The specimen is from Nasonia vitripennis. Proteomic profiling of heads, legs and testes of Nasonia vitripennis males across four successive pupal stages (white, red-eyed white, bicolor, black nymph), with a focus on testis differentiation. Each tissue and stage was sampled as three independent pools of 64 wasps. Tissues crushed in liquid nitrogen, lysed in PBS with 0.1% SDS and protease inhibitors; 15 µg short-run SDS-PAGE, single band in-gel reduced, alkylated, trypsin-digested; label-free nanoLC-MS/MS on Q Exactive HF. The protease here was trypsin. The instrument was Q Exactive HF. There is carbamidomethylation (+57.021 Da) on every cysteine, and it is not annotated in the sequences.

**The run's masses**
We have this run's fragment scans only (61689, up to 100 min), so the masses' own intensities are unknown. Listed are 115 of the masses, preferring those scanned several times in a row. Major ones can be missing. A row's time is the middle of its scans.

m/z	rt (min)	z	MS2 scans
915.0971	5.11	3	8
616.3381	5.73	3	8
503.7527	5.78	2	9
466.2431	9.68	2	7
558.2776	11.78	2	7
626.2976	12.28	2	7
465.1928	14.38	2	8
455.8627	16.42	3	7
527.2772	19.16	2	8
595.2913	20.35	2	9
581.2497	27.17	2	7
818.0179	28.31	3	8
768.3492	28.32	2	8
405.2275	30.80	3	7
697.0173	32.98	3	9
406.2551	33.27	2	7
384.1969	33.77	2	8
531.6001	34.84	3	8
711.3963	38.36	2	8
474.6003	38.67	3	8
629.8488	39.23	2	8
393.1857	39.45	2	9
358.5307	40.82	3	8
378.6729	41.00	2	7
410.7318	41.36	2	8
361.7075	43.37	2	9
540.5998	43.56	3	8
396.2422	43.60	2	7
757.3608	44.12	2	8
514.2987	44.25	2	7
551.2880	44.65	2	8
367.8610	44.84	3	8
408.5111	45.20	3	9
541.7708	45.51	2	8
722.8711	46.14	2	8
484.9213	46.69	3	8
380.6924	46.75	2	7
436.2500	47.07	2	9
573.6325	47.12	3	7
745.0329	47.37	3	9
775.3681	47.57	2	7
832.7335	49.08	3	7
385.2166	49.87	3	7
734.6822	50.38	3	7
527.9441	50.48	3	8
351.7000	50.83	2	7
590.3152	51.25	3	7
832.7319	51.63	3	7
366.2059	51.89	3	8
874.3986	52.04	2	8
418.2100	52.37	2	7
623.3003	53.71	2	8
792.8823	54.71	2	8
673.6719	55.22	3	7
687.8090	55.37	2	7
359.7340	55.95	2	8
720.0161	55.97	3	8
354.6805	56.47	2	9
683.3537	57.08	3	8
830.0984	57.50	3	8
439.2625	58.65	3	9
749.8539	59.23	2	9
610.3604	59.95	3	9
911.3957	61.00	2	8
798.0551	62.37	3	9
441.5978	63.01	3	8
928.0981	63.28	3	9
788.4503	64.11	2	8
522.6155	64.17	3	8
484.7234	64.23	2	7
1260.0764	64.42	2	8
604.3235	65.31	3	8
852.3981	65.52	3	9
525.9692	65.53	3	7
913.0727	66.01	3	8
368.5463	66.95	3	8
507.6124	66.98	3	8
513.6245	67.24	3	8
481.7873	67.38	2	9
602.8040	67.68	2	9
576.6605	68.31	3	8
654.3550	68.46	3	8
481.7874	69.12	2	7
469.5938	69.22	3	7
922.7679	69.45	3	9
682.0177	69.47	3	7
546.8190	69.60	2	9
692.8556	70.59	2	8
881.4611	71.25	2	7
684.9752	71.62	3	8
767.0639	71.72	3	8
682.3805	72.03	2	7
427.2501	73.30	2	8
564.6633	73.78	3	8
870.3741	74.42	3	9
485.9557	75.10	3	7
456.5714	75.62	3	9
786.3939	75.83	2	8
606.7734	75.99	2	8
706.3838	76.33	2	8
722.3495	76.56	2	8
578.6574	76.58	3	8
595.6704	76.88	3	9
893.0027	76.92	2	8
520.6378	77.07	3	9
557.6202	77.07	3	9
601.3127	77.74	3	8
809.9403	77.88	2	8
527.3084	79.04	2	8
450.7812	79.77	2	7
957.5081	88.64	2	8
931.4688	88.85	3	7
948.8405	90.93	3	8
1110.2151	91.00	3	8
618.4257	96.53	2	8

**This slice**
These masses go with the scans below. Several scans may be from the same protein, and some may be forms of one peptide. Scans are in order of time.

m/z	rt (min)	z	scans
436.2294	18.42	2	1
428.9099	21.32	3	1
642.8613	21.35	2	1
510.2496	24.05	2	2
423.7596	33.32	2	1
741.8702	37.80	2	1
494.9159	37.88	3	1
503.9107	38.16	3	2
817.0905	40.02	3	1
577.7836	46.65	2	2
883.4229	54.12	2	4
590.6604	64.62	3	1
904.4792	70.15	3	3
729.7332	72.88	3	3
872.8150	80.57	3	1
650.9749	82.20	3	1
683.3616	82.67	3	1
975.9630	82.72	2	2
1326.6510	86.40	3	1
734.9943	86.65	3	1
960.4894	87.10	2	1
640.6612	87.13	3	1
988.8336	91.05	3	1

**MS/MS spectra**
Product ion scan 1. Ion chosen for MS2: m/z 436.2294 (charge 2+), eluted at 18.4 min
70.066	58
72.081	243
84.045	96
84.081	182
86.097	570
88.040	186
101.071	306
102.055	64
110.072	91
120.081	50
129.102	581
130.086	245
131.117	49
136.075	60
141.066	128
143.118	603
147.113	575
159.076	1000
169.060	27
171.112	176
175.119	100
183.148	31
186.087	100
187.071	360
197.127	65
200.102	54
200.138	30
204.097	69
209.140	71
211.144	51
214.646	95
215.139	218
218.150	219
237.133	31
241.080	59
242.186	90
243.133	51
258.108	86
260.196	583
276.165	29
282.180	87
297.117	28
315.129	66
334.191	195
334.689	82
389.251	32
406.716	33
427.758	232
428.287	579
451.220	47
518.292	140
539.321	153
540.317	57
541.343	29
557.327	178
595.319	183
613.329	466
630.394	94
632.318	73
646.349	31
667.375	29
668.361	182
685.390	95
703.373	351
Interpreted peaks: 147.113 y1; 218.150 y2; 428.287 y4; 214.646 y4++; 557.327 y5; 685.390 y6; 187.071 b2; 315.129 b3; 129.102 y1-H2O; 130.086 y1-NH3; 200.138 y2-H2O; 539.321 y5-H2O; 667.375 y6-H2O; 668.361 y6-NH3; 334.191 y6-H2O++; 334.689 y6-NH3++; 169.060 b2-H2O; 297.117 b3-H2O; 88.040 a1; 159.076 a2; 183.148 int PL-CO; 200.102 int AQ; 211.144 int PL; 258.108 int QE; 282.180 int PLA; 70.066 Imm-P; 84.045 Imm-E-H2O; 84.081 Imm-K-NH3; 86.097 Imm-L/I; 101.071 Imm-Q; 102.055 Imm-E
Putative peptide: DAQEPLAK (prob. 99%)
Source protein: Heat shock protein 83 (100114164, A0A7M7G1R4)

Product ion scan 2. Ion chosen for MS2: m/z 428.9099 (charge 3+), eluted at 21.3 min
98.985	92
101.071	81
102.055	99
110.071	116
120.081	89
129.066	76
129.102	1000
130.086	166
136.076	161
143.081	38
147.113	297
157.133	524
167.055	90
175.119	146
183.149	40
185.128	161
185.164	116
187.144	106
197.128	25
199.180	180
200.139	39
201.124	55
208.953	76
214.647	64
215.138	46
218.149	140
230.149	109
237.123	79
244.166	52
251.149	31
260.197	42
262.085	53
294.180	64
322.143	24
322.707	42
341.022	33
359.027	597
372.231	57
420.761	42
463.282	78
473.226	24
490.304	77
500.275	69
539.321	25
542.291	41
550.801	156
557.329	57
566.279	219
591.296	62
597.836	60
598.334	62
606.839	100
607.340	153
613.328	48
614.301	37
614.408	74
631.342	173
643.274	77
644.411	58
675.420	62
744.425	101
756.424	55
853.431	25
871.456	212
Compared with scan 1, this peptide measures about 413.26 Da heavier. The peaks in common include that scan's y1, y2, y4++ and y5.
Interpreted peaks: 147.113 y1; 218.149 y2; 214.647 y4++; 557.329 y5; 756.424 y7; 871.456 y8; 500.275 y9++; 550.801 y10++; 607.340 y11++; 185.128 b2; 129.102 y1-H2O; 130.086 y1-NH3; 200.139 y2-H2O; 201.124 y2-NH3; 539.321 y5-H2O; 853.431 y8-H2O; 542.291 y10-NH3++; 598.334 y11-H2O++; 157.133 a2; 101.071 Imm-Q; 102.055 Imm-E
Putative peptide: ALTKDAQEPLAK (prob. 99%)
Source protein: Heat shock protein 83 (100114164, A0A7M7G1R4)

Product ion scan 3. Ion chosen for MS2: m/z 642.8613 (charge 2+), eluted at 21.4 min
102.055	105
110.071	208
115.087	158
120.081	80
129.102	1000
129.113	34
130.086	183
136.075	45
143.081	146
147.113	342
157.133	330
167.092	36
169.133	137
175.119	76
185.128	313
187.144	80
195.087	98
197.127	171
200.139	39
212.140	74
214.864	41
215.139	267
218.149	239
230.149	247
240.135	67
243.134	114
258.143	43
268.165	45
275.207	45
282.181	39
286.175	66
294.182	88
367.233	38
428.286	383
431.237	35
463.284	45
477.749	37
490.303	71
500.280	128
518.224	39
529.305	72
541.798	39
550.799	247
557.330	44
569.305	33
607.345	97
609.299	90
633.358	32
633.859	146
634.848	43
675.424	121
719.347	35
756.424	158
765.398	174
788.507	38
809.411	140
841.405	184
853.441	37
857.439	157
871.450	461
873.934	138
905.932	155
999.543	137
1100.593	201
The same neutral mass as scan 2, at another charge and at about the same time. The peaks in common include that scan's y1, y2, y5, y7, y8, y9++, y10++ and y11++.
Interpreted peaks: 147.113 y1; 218.149 y2; 428.286 y4; 557.330 y5; 756.424 y7; 871.450 y8; 999.543 y9; 500.280 y9++; 1100.593 y10; 550.799 y10++; 607.345 y11++; 185.128 b2; 286.175 b3; 529.305 b5; 857.439 b8; 477.749 b9++; 129.102 y1-H2O; 130.086 y1-NH3; 200.139 y2-H2O; 853.441 y8-H2O; 541.798 y10-H2O++; 268.165 b3-H2O; 157.133 a2; 633.859 prec-H2O++; 187.144 int LT-CO; 197.127 int LT-H2O; 212.140 int TK-H2O; 215.139 int LT; 230.149 int TK; 282.181 int PLA; 102.055 Imm-E
Putative peptide: ALTKDAQEPLAK (prob. 99%)
Source protein: Heat shock protein 83 (100114164, A0A7M7G1R4)

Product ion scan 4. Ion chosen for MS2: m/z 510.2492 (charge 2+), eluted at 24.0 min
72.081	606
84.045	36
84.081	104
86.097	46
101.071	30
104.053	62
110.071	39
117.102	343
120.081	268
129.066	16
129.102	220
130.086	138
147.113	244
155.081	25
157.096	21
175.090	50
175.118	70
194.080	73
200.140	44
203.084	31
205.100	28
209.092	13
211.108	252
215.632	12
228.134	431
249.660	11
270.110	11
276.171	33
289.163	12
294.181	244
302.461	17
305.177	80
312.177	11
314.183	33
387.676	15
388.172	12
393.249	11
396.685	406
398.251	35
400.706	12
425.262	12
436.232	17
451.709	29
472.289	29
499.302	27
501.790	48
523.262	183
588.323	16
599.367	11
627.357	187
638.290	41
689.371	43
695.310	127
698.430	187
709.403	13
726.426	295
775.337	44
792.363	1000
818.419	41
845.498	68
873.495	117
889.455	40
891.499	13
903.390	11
Interpreted peaks: 175.118 y1; 289.163 y2; 436.232 y3; 523.262 y4; 638.290 y5; 695.310 y6; 792.363 y7; 396.685 y7++; 228.134 b2; 775.337 y7-NH3; 387.676 y7-H2O++; 388.172 y7-NH3++; 903.390 y8-NH3; 451.709 y8-H2O++; 211.108 b2-NH3; 200.140 a2; 155.081 int PG; 270.110 int PGD; 72.081 Imm-V; 84.045 Imm-Q-NH3; 101.071 Imm-Q; 120.081 Imm-F
Putative peptide: VQPGDSFNR (prob. 99%)
Source protein: Heat shock protein 83 (100114164, A0A7M7G1R4)
Looks chimeric with: RLQTQVFK, charge 2, m/z 510.30; its peaks: 147.113 y1; 294.181 y2; 393.249 y3; 398.251 b3; 499.302 b4; 627.357 b5; 726.426 b6; 873.495 b7

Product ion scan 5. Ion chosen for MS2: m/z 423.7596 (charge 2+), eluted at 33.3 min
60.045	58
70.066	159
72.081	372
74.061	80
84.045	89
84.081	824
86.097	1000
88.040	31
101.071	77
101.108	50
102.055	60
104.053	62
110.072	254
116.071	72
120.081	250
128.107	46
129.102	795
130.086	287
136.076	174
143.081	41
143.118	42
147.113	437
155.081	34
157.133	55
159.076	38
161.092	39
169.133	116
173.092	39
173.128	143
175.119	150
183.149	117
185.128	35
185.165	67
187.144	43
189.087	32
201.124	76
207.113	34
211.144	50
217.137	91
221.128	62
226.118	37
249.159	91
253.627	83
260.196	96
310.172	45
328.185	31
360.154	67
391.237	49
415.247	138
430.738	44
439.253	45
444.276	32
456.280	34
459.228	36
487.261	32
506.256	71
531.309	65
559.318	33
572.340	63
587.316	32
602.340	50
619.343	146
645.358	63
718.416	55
Interpreted peaks: 147.113 y1; 260.196 y2; 391.237 y3; 506.256 y4; 619.343 y5; 310.172 y5++; 718.416 y6; 456.280 b4; 587.316 b5; 129.102 y1-H2O; 130.086 y1-NH3; 211.144 b2-NH3; 439.253 b4-NH3; 101.108 a1; 415.247 prec-NH3++; 328.185 int VLD; 459.228 int VLDM; 72.081 Imm-V; 84.081 Imm-K-NH3; 86.097 Imm-L/I; 88.040 Imm-D; 104.053 Imm-M
Putative peptide: KVLDMIK (prob. 98%)
Source protein: Heat shock protein 83 (100114164, A0A7M7G1R4)

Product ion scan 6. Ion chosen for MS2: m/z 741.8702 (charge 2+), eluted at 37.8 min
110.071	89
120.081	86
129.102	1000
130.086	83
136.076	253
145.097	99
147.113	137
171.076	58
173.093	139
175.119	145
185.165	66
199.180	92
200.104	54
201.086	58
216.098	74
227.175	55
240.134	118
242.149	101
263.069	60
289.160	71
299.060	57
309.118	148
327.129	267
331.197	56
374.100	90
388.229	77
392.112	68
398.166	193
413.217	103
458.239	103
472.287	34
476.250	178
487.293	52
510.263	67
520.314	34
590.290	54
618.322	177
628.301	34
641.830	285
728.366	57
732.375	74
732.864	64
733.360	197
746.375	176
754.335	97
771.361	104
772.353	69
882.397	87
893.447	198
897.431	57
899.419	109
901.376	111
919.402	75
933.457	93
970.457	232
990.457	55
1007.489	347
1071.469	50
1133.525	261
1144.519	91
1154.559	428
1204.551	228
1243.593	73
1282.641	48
Interpreted peaks: 175.119 y1; 289.160 y2; 388.229 y3; 618.322 y5; 746.375 y6; 893.447 y7; 1007.489 y8; 1154.559 y9; 1282.641 y10; 641.830 y10++; 201.086 b2; 476.250 b4; 590.290 b5; 728.366 y6-H2O; 990.457 y8-NH3; 458.239 b4-H2O; 173.093 a2; 732.864 prec-H2O++; 733.360 prec-NH3++; 120.081 Imm-F
Putative peptide: AEKFNFQTEVNR (prob. 99%)
Source protein: Heat shock protein 83 (100114164, A0A7M7G1R4)
Looks chimeric with: QSQAIEDM(+15.99)VAYAQETQHEK, charge 3, m/z 741.34; its peaks: 147.113 y1; 216.098 b2; 771.361 y6; 899.419 y7; 970.457 y8; 1133.525 y9; 1204.551 y10

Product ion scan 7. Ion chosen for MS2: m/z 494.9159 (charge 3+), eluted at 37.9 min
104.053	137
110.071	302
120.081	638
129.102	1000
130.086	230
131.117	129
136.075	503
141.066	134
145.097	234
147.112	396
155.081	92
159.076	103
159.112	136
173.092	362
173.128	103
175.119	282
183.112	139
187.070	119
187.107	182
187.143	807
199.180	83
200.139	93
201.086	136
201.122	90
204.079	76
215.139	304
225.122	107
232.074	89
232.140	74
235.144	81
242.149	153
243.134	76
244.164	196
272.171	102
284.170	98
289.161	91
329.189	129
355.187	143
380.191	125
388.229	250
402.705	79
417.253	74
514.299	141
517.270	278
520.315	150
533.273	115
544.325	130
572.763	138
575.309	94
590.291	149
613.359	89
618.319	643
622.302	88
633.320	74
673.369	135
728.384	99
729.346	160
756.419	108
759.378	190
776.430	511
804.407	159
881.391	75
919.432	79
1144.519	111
Same neutral mass as scan 6, in a different charge state and at about the same time. The peaks in common include that scan's b2, b5, y1, y2, y3 and y5.
Interpreted peaks: 175.119 y1; 289.161 y2; 388.229 y3; 517.270 y4; 618.319 y5; 201.086 b2; 590.291 b5; 729.346 y6-NH3; 633.320 y10-NH3++; 173.092 a2; 120.081 Imm-F
Putative peptide: AEKFNFQTEVNR (prob. 99%)
Source protein: Heat shock protein 83 (100114164, A0A7M7G1R4)

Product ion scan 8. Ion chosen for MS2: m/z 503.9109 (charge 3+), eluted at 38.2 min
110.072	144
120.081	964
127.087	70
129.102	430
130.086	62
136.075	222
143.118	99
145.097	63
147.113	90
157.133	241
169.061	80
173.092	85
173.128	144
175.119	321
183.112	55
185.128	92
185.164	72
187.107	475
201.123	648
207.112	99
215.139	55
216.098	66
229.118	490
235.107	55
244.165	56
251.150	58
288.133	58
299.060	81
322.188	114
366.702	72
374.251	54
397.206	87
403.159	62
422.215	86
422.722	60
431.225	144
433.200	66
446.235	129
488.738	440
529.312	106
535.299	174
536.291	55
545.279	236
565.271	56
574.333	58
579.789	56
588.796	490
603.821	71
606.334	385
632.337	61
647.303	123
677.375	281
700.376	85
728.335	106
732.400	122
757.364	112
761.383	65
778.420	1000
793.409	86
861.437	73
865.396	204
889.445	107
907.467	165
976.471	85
Interpreted peaks: 175.119 y1; 446.235 y4; 574.333 y5; 732.400 y7; 366.702 y7++; 861.437 y8; 431.225 y8++; 976.471 y9; 488.738 y9++; 545.279 y10++; 588.796 y11++; 422.215 y8-H2O++; 579.789 y11-H2O++; 169.061 b2-H2O; 403.159 b4-H2O; 120.081 Imm-F
Putative peptide: EGFSLDEGTKAAER (prob. 99%)
Source protein: Heat shock protein 83 (100114164, A0A7M7G1R4)
Looks chimeric with: VETAANVFR, charge 2, m/z 503.77; its peaks: 229.118 b2; 322.188 y2; 535.299 y4; 606.334 y5; 677.375 y6; 778.420 y7; 907.467 y8

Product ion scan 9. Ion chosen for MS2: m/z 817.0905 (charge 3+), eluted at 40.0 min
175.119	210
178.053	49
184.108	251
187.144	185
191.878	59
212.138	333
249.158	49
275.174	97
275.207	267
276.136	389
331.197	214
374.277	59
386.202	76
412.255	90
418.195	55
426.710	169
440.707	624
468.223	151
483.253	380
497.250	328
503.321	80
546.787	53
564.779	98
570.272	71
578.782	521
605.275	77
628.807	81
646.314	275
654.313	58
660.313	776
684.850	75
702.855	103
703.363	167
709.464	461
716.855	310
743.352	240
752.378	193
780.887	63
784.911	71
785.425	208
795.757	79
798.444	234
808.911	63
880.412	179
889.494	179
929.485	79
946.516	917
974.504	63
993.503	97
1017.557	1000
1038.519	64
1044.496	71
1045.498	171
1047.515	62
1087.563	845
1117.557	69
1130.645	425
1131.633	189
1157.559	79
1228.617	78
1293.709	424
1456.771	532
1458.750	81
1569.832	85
Interpreted peaks: 275.207 y2; 374.277 y3; 503.321 y4; 889.494 y8; 946.516 y9; 1017.557 y10; 1130.645 y11; 1293.709 y12; 1456.771 y13; 1569.832 y14; 785.425 y14++; 1087.563 y19++; 276.136 b2; 743.352 b6; 880.412 b7; 440.707 b7++; 993.503 b8; 497.250 b8++; 578.782 b9++; 660.313 b10++; 716.855 b11++; 752.378 b12++; 780.887 b13++; 929.485 y9-NH3; 212.138 b2-CH4SO; 570.272 b9-NH3++; 795.757 prec-CH4SO+++; 468.223 int PNQQ; 605.275 int PNQQH
Putative peptide: M(+15.99)KPNQQHIYYIAGASIDEVKK (prob. 99%)
Source protein: Heat shock protein 83 (100114164, A0A7M7G1R4)

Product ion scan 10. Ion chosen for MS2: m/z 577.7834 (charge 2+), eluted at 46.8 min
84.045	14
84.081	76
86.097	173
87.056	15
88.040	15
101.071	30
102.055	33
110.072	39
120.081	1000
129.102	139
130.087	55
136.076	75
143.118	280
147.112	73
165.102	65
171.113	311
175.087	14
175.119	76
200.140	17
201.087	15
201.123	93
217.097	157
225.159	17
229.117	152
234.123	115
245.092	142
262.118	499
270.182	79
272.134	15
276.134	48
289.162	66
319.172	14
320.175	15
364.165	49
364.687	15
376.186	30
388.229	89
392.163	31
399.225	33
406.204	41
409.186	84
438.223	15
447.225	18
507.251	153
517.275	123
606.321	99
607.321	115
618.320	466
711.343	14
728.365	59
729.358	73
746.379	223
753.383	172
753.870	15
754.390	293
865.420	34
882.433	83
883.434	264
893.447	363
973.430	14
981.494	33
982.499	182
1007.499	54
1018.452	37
Against scan 6, this peptide measures about 328.17 Da lighter. Recurring here: that scan's y1, y2, y3, y5, y6, y7 and y8. Moved by the same mass: scan 6's b5 to 262.118 (b2 here).
Interpreted peaks: 175.119 y1; 289.162 y2; 388.229 y3; 517.275 y4; 618.320 y5; 746.379 y6; 893.447 y7; 447.225 y7++; 1007.499 y8; 262.118 b2; 409.186 b3; 272.134 y2-NH3; 728.365 y6-H2O; 729.358 y6-NH3; 364.687 y6-H2O++; 438.223 y7-H2O++; 245.092 b2-NH3; 392.163 b3-NH3; 234.123 a2; 201.123 int EV-CO; 229.117 int EV; 276.134 int FQ; 84.045 Imm-E-H2O; 87.056 Imm-N; 101.071 Imm-Q; 102.055 Imm-E; 120.081 Imm-F
Putative peptide: FNFQTEVNR (prob. 99%)
Source protein: Heat shock protein 83 (100114164, A0A7M7G1R4)

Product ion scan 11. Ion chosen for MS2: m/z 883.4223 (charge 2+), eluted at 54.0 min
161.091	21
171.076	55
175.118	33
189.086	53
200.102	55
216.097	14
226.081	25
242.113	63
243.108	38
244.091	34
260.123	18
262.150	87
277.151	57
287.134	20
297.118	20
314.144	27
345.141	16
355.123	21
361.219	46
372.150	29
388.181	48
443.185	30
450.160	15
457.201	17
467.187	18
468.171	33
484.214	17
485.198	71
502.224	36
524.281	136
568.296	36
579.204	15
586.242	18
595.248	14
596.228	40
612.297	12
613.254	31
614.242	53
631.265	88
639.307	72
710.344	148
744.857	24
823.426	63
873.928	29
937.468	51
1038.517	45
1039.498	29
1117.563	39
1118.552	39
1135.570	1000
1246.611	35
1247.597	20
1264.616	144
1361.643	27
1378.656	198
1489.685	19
Interpreted peaks: 175.118 y1; 262.150 y2; 361.219 y3; 524.281 y4; 639.307 y5; 710.344 y6; 823.426 y7; 937.468 y8; 1038.517 y9; 1135.570 y10; 1264.616 y11; 1378.656 y12; 189.086 b2; 260.123 b3; 388.181 b4; 502.224 b5; 631.265 b6; 1117.563 y10-H2O; 1118.552 y10-NH3; 1246.611 y11-H2O; 1247.597 y11-NH3; 1489.685 y13-NH3; 744.857 y13-H2O++; 171.076 b2-H2O; 242.113 b3-H2O; 484.214 b5-H2O; 485.198 b5-NH3; 613.254 b6-H2O; 614.242 b6-NH3; 161.091 a2; 200.102 int AQ; 216.097 int TN; 226.081 int NE-H2O; 243.108 int QN; 244.091 int NE; 287.134 int SAQ; 314.144 int AQN; 372.150 int QNE; 443.185 int AQNE; 612.297 int PTNLAD
Putative peptide: TSAQNEPTNLADYVSR (prob. 99%)
Source protein: Heat shock protein 83 (100114164, A0A7M7G1R4)

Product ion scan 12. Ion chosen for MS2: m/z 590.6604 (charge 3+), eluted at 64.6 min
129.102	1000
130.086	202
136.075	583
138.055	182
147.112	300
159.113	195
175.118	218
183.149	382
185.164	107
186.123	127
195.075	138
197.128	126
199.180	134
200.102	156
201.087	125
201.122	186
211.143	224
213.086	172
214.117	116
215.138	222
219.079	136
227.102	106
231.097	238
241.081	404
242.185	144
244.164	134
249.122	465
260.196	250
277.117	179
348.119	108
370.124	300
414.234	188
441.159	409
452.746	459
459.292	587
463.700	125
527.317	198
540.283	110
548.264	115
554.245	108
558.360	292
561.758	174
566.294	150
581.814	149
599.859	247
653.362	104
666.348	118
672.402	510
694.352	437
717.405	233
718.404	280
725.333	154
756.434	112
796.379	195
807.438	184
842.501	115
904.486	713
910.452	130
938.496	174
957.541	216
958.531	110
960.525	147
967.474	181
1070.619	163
Interpreted peaks: 147.112 y1; 260.196 y2; 459.292 y4; 558.360 y5; 672.402 y6; 842.501 y8; 957.541 y9; 1070.619 y10; 599.859 y11++; 756.434 y14++; 129.102 y1-H2O; 130.086 y1-NH3; 242.185 y2-H2O; 241.081 b2-H2O; 370.124 b3-H2O; 441.159 b4-H2O; 554.245 b5-H2O; 910.452 b8-H2O; 967.474 b9-H2O; 231.097 a2; 414.234 int KIDG
Putative peptide: EEEAIKIDGLNVAQIK (prob. 99%)
Source protein: Heat shock protein 83 (100114164, A0A7M7G1R4)

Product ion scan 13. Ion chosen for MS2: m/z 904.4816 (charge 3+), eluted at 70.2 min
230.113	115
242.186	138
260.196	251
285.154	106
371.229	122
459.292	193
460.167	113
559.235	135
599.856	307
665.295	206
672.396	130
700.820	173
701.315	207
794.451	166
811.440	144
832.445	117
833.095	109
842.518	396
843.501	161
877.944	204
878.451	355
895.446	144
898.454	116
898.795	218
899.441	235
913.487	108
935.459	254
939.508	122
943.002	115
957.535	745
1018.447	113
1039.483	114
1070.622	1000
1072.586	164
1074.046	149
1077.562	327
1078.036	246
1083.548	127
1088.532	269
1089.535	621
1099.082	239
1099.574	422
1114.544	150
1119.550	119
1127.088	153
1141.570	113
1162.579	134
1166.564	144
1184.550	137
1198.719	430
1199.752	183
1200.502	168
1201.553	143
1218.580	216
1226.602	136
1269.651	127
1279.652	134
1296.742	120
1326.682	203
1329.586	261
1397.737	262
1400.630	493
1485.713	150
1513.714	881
Against scan 12, this peptide measures about 941.46 Da heavier. Shared peaks include that scan's y2, y4, y6, y8, y9, y10 and y11++.
Interpreted peaks: 260.196 y2; 459.292 y4; 672.396 y6; 842.518 y8; 957.535 y9; 1070.622 y10; 1198.719 y11; 599.856 y11++; 460.167 b4; 559.235 b5; 1329.586 b11; 665.295 b11++; 1400.630 b12; 700.820 b12++; 1513.714 b13; 877.944 b15++; 935.459 b16++; 1127.088 b20++; 1162.579 b21++; 1226.602 b22++; 242.186 y2-H2O; 371.229 y3-NH3; 939.508 y9-H2O; 1485.713 a13; 898.795 prec-NH3+++; 285.154 int GLN; 878.451 b15++ isotope
Putative peptide: TDDQVVQREEEAIKIDGLNVAQIK (prob. 99%)
Source protein: Heat shock protein 83 (100114164, A0A7M7G1R4)

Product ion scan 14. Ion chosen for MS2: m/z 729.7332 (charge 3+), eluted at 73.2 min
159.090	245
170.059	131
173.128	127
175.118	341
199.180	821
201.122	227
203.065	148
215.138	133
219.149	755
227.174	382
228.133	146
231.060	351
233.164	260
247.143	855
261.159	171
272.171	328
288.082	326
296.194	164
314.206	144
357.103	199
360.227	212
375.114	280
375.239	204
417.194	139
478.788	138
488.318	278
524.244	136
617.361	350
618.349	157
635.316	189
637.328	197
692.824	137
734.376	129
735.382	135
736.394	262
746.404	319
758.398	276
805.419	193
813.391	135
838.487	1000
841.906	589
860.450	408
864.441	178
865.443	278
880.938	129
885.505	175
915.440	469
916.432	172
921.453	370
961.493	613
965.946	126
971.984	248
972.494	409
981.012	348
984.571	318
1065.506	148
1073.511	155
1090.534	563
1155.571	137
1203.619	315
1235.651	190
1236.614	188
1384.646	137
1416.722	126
Interpreted peaks: 175.118 y1; 375.239 y3; 488.318 y4; 617.361 y5; 746.404 y6; 860.450 y7; 961.493 y8; 1090.534 y9; 1203.619 y10; 1416.722 y12; 981.012 y17++; 227.174 b2; 314.206 b3; 885.505 b8; 984.571 b9; 1073.511 y9-NH3; 972.494 y17-NH3++; 296.194 b3-H2O; 199.180 a2; 417.194 int SLTD
Putative peptide: LLSLTDKNVLETNEELSIR (prob. 99%)
Source protein: Heat shock protein 83 (100114164, A0A7M7G1R4)
Looks chimeric with: VFLFGGLANDSDDPKNNIPR, charge 3, m/z 730.37; its peaks: 247.143 b2; 272.171 y2; 360.227 b3; 838.487 y7; 1155.571 y10; 1384.646 y12

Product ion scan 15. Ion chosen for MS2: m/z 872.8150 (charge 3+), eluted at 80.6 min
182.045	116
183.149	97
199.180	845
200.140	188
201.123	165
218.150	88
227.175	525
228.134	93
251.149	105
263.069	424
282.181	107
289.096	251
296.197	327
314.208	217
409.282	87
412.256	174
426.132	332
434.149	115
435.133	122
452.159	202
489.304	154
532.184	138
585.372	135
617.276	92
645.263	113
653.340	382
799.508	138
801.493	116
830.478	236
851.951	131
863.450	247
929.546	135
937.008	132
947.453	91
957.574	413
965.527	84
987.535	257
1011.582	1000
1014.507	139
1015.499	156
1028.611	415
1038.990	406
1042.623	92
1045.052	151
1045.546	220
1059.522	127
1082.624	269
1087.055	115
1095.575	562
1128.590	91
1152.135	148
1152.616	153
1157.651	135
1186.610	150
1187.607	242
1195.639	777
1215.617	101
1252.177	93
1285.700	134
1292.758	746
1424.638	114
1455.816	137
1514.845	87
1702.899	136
Interpreted peaks: 218.150 y2; 489.304 y5; 830.478 y8; 929.546 y9; 1042.623 y10; 1157.651 y11; 1285.700 y12; 1514.845 y14; 1702.899 y16; 851.951 y16++; 937.008 y18++; 987.535 y19++; 1045.052 y20++; 1095.575 y21++; 1195.639 y23++; 1252.177 y24++; 227.175 b2; 314.208 b3; 200.140 y2-H2O; 201.123 y2-NH3; 1087.055 y21-NH3++; 296.197 b3-H2O; 409.282 b4-H2O; 199.180 a2; 228.134 int NL; 1045.546 y20++ isotope
Putative peptide: ILSITDTGIGMTKQDLVNNLGTIAK (prob. 99%)
Source protein: Heat shock protein 83 (100114164, A0A7M7G1R4)

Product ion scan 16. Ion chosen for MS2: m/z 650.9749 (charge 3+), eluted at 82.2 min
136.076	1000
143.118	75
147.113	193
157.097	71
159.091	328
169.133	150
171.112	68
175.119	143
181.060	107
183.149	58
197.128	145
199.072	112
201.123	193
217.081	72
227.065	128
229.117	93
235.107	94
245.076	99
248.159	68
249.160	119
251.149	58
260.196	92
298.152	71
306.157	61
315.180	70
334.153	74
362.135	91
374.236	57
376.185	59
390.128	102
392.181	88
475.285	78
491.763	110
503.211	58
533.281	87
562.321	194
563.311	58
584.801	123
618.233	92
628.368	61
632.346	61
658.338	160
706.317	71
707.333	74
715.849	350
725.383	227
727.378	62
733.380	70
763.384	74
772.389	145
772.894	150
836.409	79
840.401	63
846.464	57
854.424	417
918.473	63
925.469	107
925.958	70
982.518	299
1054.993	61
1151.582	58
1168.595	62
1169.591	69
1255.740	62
Interpreted peaks: 147.113 y1; 260.196 y2; 374.236 y3; 475.285 y4; 562.321 y5; 725.383 y6; 854.424 y7; 982.518 y8; 491.763 y8++; 1168.595 y9; 584.801 y9++; 658.338 y10++; 715.849 y11++; 772.389 y12++; 245.076 b2; 836.409 y7-H2O; 1151.582 y9-NH3; 707.333 y11-NH3++; 763.384 y12-H2O++; 227.065 b2-H2O; 390.128 b3-H2O; 503.211 b4-H2O; 618.233 b5-H2O; 217.081 a2; 201.123 int LD-CO; 229.117 int LD; 306.157 int FW-CO; 315.180 int WK; 334.153 int FW; 376.185 int LDF; 392.181 int DYL; 136.076 Imm-Y; 159.091 Imm-W; 772.894 y12++ isotope; 1169.591 y9 isotope
Putative peptide: EDYLDFWKEYSTNIK (prob. 99%)
Source protein: Heat shock protein 83 (100114164, A0A7M7G1R4)

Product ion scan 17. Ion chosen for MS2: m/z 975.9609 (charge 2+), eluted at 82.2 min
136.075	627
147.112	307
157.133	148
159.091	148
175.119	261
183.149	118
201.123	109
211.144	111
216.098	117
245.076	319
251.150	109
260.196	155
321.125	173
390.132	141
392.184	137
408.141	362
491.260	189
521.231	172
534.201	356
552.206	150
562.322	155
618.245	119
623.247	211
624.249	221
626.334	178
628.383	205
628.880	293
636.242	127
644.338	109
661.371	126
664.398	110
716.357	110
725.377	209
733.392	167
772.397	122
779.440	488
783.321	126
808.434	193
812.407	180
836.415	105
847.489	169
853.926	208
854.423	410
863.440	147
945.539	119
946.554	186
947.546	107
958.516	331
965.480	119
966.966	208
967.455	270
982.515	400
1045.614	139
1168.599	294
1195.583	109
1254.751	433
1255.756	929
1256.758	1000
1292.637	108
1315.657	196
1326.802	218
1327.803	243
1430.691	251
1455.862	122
Same neutral mass as scan 16, at another charge and at about the same time. Shared peaks include scan 16's y1, y2, y5, y6, y7, y8, y9 and y12++.
Interpreted peaks: 147.112 y1; 260.196 y2; 562.322 y5; 725.377 y6; 854.423 y7; 982.515 y8; 1168.599 y9; 1315.657 y10; 1430.691 y11; 772.397 y12++; 853.926 y13++; 245.076 b2; 408.141 b3; 521.231 b4; 636.242 b5; 783.321 b6; 836.415 y7-H2O; 965.480 y8-NH3; 390.132 b3-H2O; 618.245 b5-H2O; 966.966 prec-H2O++; 967.455 prec-NH3++; 392.184 int DYL; 136.075 Imm-Y; 159.091 Imm-W
Putative peptide: EDYLDFWKEYSTNIK (prob. 99%)
Source protein: Heat shock protein 83 (100114164, A0A7M7G1R4)

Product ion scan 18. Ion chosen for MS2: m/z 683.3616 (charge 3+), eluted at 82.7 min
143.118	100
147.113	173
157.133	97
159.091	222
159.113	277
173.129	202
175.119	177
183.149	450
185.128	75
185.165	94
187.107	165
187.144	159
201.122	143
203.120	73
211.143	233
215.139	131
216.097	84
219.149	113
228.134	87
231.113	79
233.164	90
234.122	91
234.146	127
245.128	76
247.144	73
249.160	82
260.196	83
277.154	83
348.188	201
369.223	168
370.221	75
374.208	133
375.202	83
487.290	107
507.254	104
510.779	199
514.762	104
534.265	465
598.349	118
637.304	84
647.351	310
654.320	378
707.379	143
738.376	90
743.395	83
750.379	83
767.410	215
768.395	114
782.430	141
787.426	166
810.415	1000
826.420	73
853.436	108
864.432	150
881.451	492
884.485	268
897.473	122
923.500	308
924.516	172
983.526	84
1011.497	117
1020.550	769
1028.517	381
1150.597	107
Interpreted peaks: 147.113 y1; 234.146 y2; 348.188 y3; 534.265 y4; 647.351 y5; 810.415 y6; 923.500 y7; 1020.550 y8; 510.779 y8++; 507.254 b4; 654.320 b5; 767.410 b6; 881.451 b7; 1028.517 b8; 514.762 b8++; 1150.597 y9-NH3; 245.128 b4-H2O++; 637.304 b5-NH3; 750.379 b6-NH3; 375.202 b6-H2O++; 864.432 b7-NH3; 1011.497 b8-NH3; 183.149 int PI-CO; 211.143 int PI; 216.097 int SQ; 228.134 int IN; 249.160 int IY-CO; 277.154 int IY; 374.208 int PIY; 487.290 int PIYL; 159.091 Imm-W
Putative peptide: KYSQFINFPIYLWNSK (prob. 99%)
Source protein: Heat shock protein 83 (100114164, A0A7M7G1R4)

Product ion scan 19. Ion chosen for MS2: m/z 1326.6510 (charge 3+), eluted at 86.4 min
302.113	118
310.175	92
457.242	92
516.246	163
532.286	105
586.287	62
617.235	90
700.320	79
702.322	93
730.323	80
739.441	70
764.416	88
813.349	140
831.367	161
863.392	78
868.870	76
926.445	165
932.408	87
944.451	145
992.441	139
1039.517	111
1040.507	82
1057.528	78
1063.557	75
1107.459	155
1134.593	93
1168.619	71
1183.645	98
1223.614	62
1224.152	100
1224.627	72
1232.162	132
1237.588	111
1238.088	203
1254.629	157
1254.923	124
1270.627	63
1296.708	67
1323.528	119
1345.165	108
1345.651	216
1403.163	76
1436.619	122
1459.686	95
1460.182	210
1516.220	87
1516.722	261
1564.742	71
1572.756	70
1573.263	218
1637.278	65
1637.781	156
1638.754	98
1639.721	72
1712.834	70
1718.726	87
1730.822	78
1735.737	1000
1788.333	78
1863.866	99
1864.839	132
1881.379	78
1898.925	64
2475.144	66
Interpreted peaks: 310.175 y2; 457.242 y3; 586.287 y4; 700.320 y5; 863.392 y6; 992.441 y7; 1107.459 y8; 1323.528 y10; 1436.619 y11; 1735.737 y14; 932.408 y15++; 1237.588 y20++; 1345.165 y22++; 1460.182 y24++; 1516.722 y25++; 1573.263 y26++; 1637.781 y27++; 1730.822 y28++; 1788.333 y29++; 1881.379 y30++; 516.246 b4; 702.322 b5; 831.367 b6; 944.451 b7; 1057.528 b8; 1712.834 b14; 1898.925 b15; 1270.627 b21++; 1638.754 b27++; 1718.726 y14-NH3; 1564.742 y26-NH3++; 813.349 b6-H2O; 926.445 b7-H2O; 1039.517 b8-H2O; 302.113 int WD; 617.235 int WDWE; 1238.088 y20++ isotope
Putative peptide: TIWDWELLN(+0.98)DSKPIWTLKPSDITDDEYNEFYK as its M+2 isotope (prob. 90%)
Source protein: Heat shock protein 83 (100114164, A0A7M7G1R4)

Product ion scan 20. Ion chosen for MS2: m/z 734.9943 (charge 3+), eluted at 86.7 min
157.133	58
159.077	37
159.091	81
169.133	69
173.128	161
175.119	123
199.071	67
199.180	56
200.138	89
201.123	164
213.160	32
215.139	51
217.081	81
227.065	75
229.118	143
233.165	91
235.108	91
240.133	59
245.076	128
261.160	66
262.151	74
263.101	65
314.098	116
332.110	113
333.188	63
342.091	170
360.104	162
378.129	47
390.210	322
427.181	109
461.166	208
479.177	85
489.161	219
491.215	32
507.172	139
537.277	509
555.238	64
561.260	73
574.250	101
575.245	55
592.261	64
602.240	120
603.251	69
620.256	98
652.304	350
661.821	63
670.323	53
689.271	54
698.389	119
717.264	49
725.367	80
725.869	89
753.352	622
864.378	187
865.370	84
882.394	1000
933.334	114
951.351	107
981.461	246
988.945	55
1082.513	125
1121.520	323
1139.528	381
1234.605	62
Interpreted peaks: 175.119 y1; 262.151 y2; 333.188 y3; 390.210 y4; 537.277 y5; 652.304 y6; 753.352 y7; 882.394 y8; 981.461 y9; 1082.513 y10; 1139.528 y11; 670.323 y13++; 245.076 b2; 360.104 b3; 507.172 b4; 620.256 b5; 951.351 b8; 864.378 y8-H2O; 865.370 y8-NH3; 1121.520 y11-H2O; 561.260 y11-H2O++; 1234.605 y12-H2O; 227.065 b2-H2O; 342.091 b3-H2O; 489.161 b4-H2O; 602.240 b5-H2O; 217.081 a2; 332.110 a3; 479.177 a4; 592.261 a5; 159.077 int GT; 173.128 int SI-CO; 201.123 int SI; 229.118 int ID; 233.165 int FI-CO; 235.108 int DF-CO; 261.160 int FI; 263.101 int DF; 378.129 int DDF; 491.215 int DDFI
Putative peptide: EDDFIDESIGTVETDFGASR (prob. 99%)
Source protein: Heat shock protein 83 (100114164, A0A7M7G1R4)

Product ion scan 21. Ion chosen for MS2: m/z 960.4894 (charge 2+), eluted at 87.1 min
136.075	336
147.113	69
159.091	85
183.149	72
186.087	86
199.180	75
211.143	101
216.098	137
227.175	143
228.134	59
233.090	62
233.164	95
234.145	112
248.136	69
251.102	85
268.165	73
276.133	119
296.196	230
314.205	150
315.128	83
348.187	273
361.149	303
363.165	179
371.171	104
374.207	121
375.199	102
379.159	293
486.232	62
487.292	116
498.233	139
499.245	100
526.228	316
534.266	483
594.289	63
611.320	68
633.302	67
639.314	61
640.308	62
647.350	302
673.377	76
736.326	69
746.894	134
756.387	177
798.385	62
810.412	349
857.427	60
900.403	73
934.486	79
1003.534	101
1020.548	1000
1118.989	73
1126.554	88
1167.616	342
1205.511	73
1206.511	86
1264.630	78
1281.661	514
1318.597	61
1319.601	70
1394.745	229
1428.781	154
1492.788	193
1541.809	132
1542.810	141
Relative to scan 18, this peptide measures about 128.10 Da lighter. Recurring here: scan 18's y1, y2, y3, y4, y5, y6 and y8. Moved by the same mass: scan 18's b4 to 379.159 (b3 here), b5 to 526.228 (b4 here), b6 to 639.314 (b5 here).
Interpreted peaks: 147.113 y1; 234.145 y2; 348.187 y3; 534.266 y4; 647.350 y5; 810.412 y6; 1020.548 y8; 1167.616 y9; 1281.661 y10; 1394.745 y11; 1541.809 y12; 251.102 b2; 379.159 b3; 526.228 b4; 639.314 b5; 1264.630 y10-NH3; 233.090 b2-H2O; 361.149 b3-H2O; 736.326 b6-NH3; 498.233 a4; 611.320 a5; 183.149 int PI-CO; 211.143 int PI; 216.098 int SQ; 228.134 int IN; 276.133 int QF; 363.165 int SQF; 374.207 int PIY; 375.199 int FIN; 487.292 int PIYL; 136.075 Imm-Y; 159.091 Imm-W; 1542.810 y12 isotope
Putative peptide: YSQFINFPIYLWNSK (prob. 99%)
Source protein: Heat shock protein 83 (100114164, A0A7M7G1R4)

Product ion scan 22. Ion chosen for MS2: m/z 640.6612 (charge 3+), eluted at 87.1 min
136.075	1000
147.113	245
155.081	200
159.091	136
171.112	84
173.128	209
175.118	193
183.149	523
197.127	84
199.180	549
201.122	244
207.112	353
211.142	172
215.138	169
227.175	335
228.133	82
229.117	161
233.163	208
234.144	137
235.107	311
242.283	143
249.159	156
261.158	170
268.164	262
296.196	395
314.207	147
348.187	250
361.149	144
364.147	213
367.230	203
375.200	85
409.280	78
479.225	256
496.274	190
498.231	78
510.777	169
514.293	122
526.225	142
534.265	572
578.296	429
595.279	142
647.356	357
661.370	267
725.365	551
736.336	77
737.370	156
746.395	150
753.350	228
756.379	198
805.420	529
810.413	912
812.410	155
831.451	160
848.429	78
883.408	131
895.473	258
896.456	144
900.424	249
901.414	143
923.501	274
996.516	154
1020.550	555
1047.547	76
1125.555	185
The same neutral mass as scan 21, at another charge and at about the same time. Shared peaks include that scan's b4, y1, y2, y3, y4, y5, y6 and y8.
Interpreted peaks: 147.113 y1; 234.144 y2; 348.187 y3; 534.265 y4; 647.356 y5; 810.413 y6; 923.501 y7; 1020.550 y8; 510.777 y8++; 526.225 b4; 753.350 b6; 900.424 b7; 361.149 b3-H2O; 736.336 b6-NH3; 883.408 b7-NH3; 498.231 a4; 725.365 a6; 375.200 int FIN; 136.075 Imm-Y; 159.091 Imm-W
Putative peptide: YSQFINFPIYLWNSK (prob. 99%)
Source protein: Heat shock protein 83 (100114164, A0A7M7G1R4)

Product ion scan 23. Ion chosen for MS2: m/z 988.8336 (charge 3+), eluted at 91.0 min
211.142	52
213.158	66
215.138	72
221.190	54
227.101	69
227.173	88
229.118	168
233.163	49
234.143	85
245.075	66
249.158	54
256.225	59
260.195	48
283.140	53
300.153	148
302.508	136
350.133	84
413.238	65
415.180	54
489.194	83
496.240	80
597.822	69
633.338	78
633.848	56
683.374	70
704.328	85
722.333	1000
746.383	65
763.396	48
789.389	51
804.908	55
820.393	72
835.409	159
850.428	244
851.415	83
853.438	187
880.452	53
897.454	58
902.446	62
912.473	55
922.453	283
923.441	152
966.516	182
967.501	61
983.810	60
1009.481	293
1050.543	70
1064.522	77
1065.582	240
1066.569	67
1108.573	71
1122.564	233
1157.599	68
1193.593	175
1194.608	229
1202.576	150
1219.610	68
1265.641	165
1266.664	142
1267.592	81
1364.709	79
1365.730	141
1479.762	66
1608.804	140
Interpreted peaks: 234.143 y2; 496.240 y4; 722.333 y6; 835.409 y7; 922.453 y8; 1009.481 y9; 1122.564 y10; 1193.593 y11; 1194.608 y21++; 853.438 b7; 966.516 b8; 1065.582 b9; 597.822 b10++; 633.338 b11++; 1479.762 b13; 1608.804 b14; 804.908 b14++; 704.328 y6-H2O; 211.142 int IP; 213.158 int VL; 227.101 int PE; 229.118 int EV; 245.075 int DE; 300.153 int VEA; 350.133 int GYE; 413.238 int LVEA; 415.180 int EAVD; 489.194 int PEFD
Putative peptide: KGYEVLYLVEAVDEYALSSIPEFDSK (prob. 99%)
Source protein: Heat shock protein 83 (100114164, A0A7M7G1R4)

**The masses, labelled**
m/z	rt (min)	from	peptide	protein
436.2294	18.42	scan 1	DAQEPLAK	Heat shock protein 83 (A0A7M7G1R4)
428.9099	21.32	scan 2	ALTKDAQEPLAK	Heat shock protein 83 (A0A7M7G1R4)
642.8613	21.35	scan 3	ALTKDAQEPLAK	Heat shock protein 83 (A0A7M7G1R4)
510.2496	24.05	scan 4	VQPGDSFNR	Heat shock protein 83 (A0A7M7G1R4)
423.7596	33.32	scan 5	KVLDMIK	Heat shock protein 83 (A0A7M7G1R4)
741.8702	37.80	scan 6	AEKFNFQTEVNR	Heat shock protein 83 (A0A7M7G1R4)
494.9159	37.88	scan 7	AEKFNFQTEVNR	Heat shock protein 83 (A0A7M7G1R4)
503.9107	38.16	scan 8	EGFSLDEGTKAAER	Heat shock protein 83 (A0A7M7G1R4)
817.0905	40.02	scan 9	M(+15.99)KPNQQHIYYIAGASIDEVKK	Heat shock protein 83 (A0A7M7G1R4)
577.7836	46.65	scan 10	FNFQTEVNR	Heat shock protein 83 (A0A7M7G1R4)
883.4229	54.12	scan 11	TSAQNEPTNLADYVSR	Heat shock protein 83 (A0A7M7G1R4)
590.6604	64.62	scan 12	EEEAIKIDGLNVAQIK	Heat shock protein 83 (A0A7M7G1R4)
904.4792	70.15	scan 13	TDDQVVQREEEAIKIDGLNVAQIK	Heat shock protein 83 (A0A7M7G1R4)
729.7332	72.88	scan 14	LLSLTDKNVLETNEELSIR	Heat shock protein 83 (A0A7M7G1R4)
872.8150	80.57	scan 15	ILSITDTGIGMTKQDLVNNLGTIAK	Heat shock protein 83 (A0A7M7G1R4)
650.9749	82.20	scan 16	EDYLDFWKEYSTNIK	Heat shock protein 83 (A0A7M7G1R4)
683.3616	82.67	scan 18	KYSQFINFPIYLWNSK	Heat shock protein 83 (A0A7M7G1R4)
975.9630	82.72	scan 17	EDYLDFWKEYSTNIK	Heat shock protein 83 (A0A7M7G1R4)
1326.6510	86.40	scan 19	TIWDWELLN(+0.98)DSKPIWTLKPSDITDDEYNEFYK as its M+2 isotope	Heat shock protein 83 (A0A7M7G1R4)
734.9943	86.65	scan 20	EDDFIDESIGTVETDFGASR	Heat shock protein 83 (A0A7M7G1R4)
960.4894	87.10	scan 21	YSQFINFPIYLWNSK	Heat shock protein 83 (A0A7M7G1R4)
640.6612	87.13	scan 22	YSQFINFPIYLWNSK	Heat shock protein 83 (A0A7M7G1R4)
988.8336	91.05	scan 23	KGYEVLYLVEAVDEYALSSIPEFDSK	Heat shock protein 83 (A0A7M7G1R4)

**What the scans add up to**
- Scans 1, 2, 3, 4, 5, 6, 7, 8, 9, 10, 11, 12, 13, 14, 15, 16, 17, 18, 19, 20, 21, 22 and 23: 19 peptides of Heat shock protein 83 (100114164, A0A7M7G1R4). These scans cover residues 21-40, 45-68, 74-85, 118-136, 145-169, 270-285, 334-377, 397-405, 471-477, 482-496, 517-553, 563-588 and 596-609 of its 790 residues.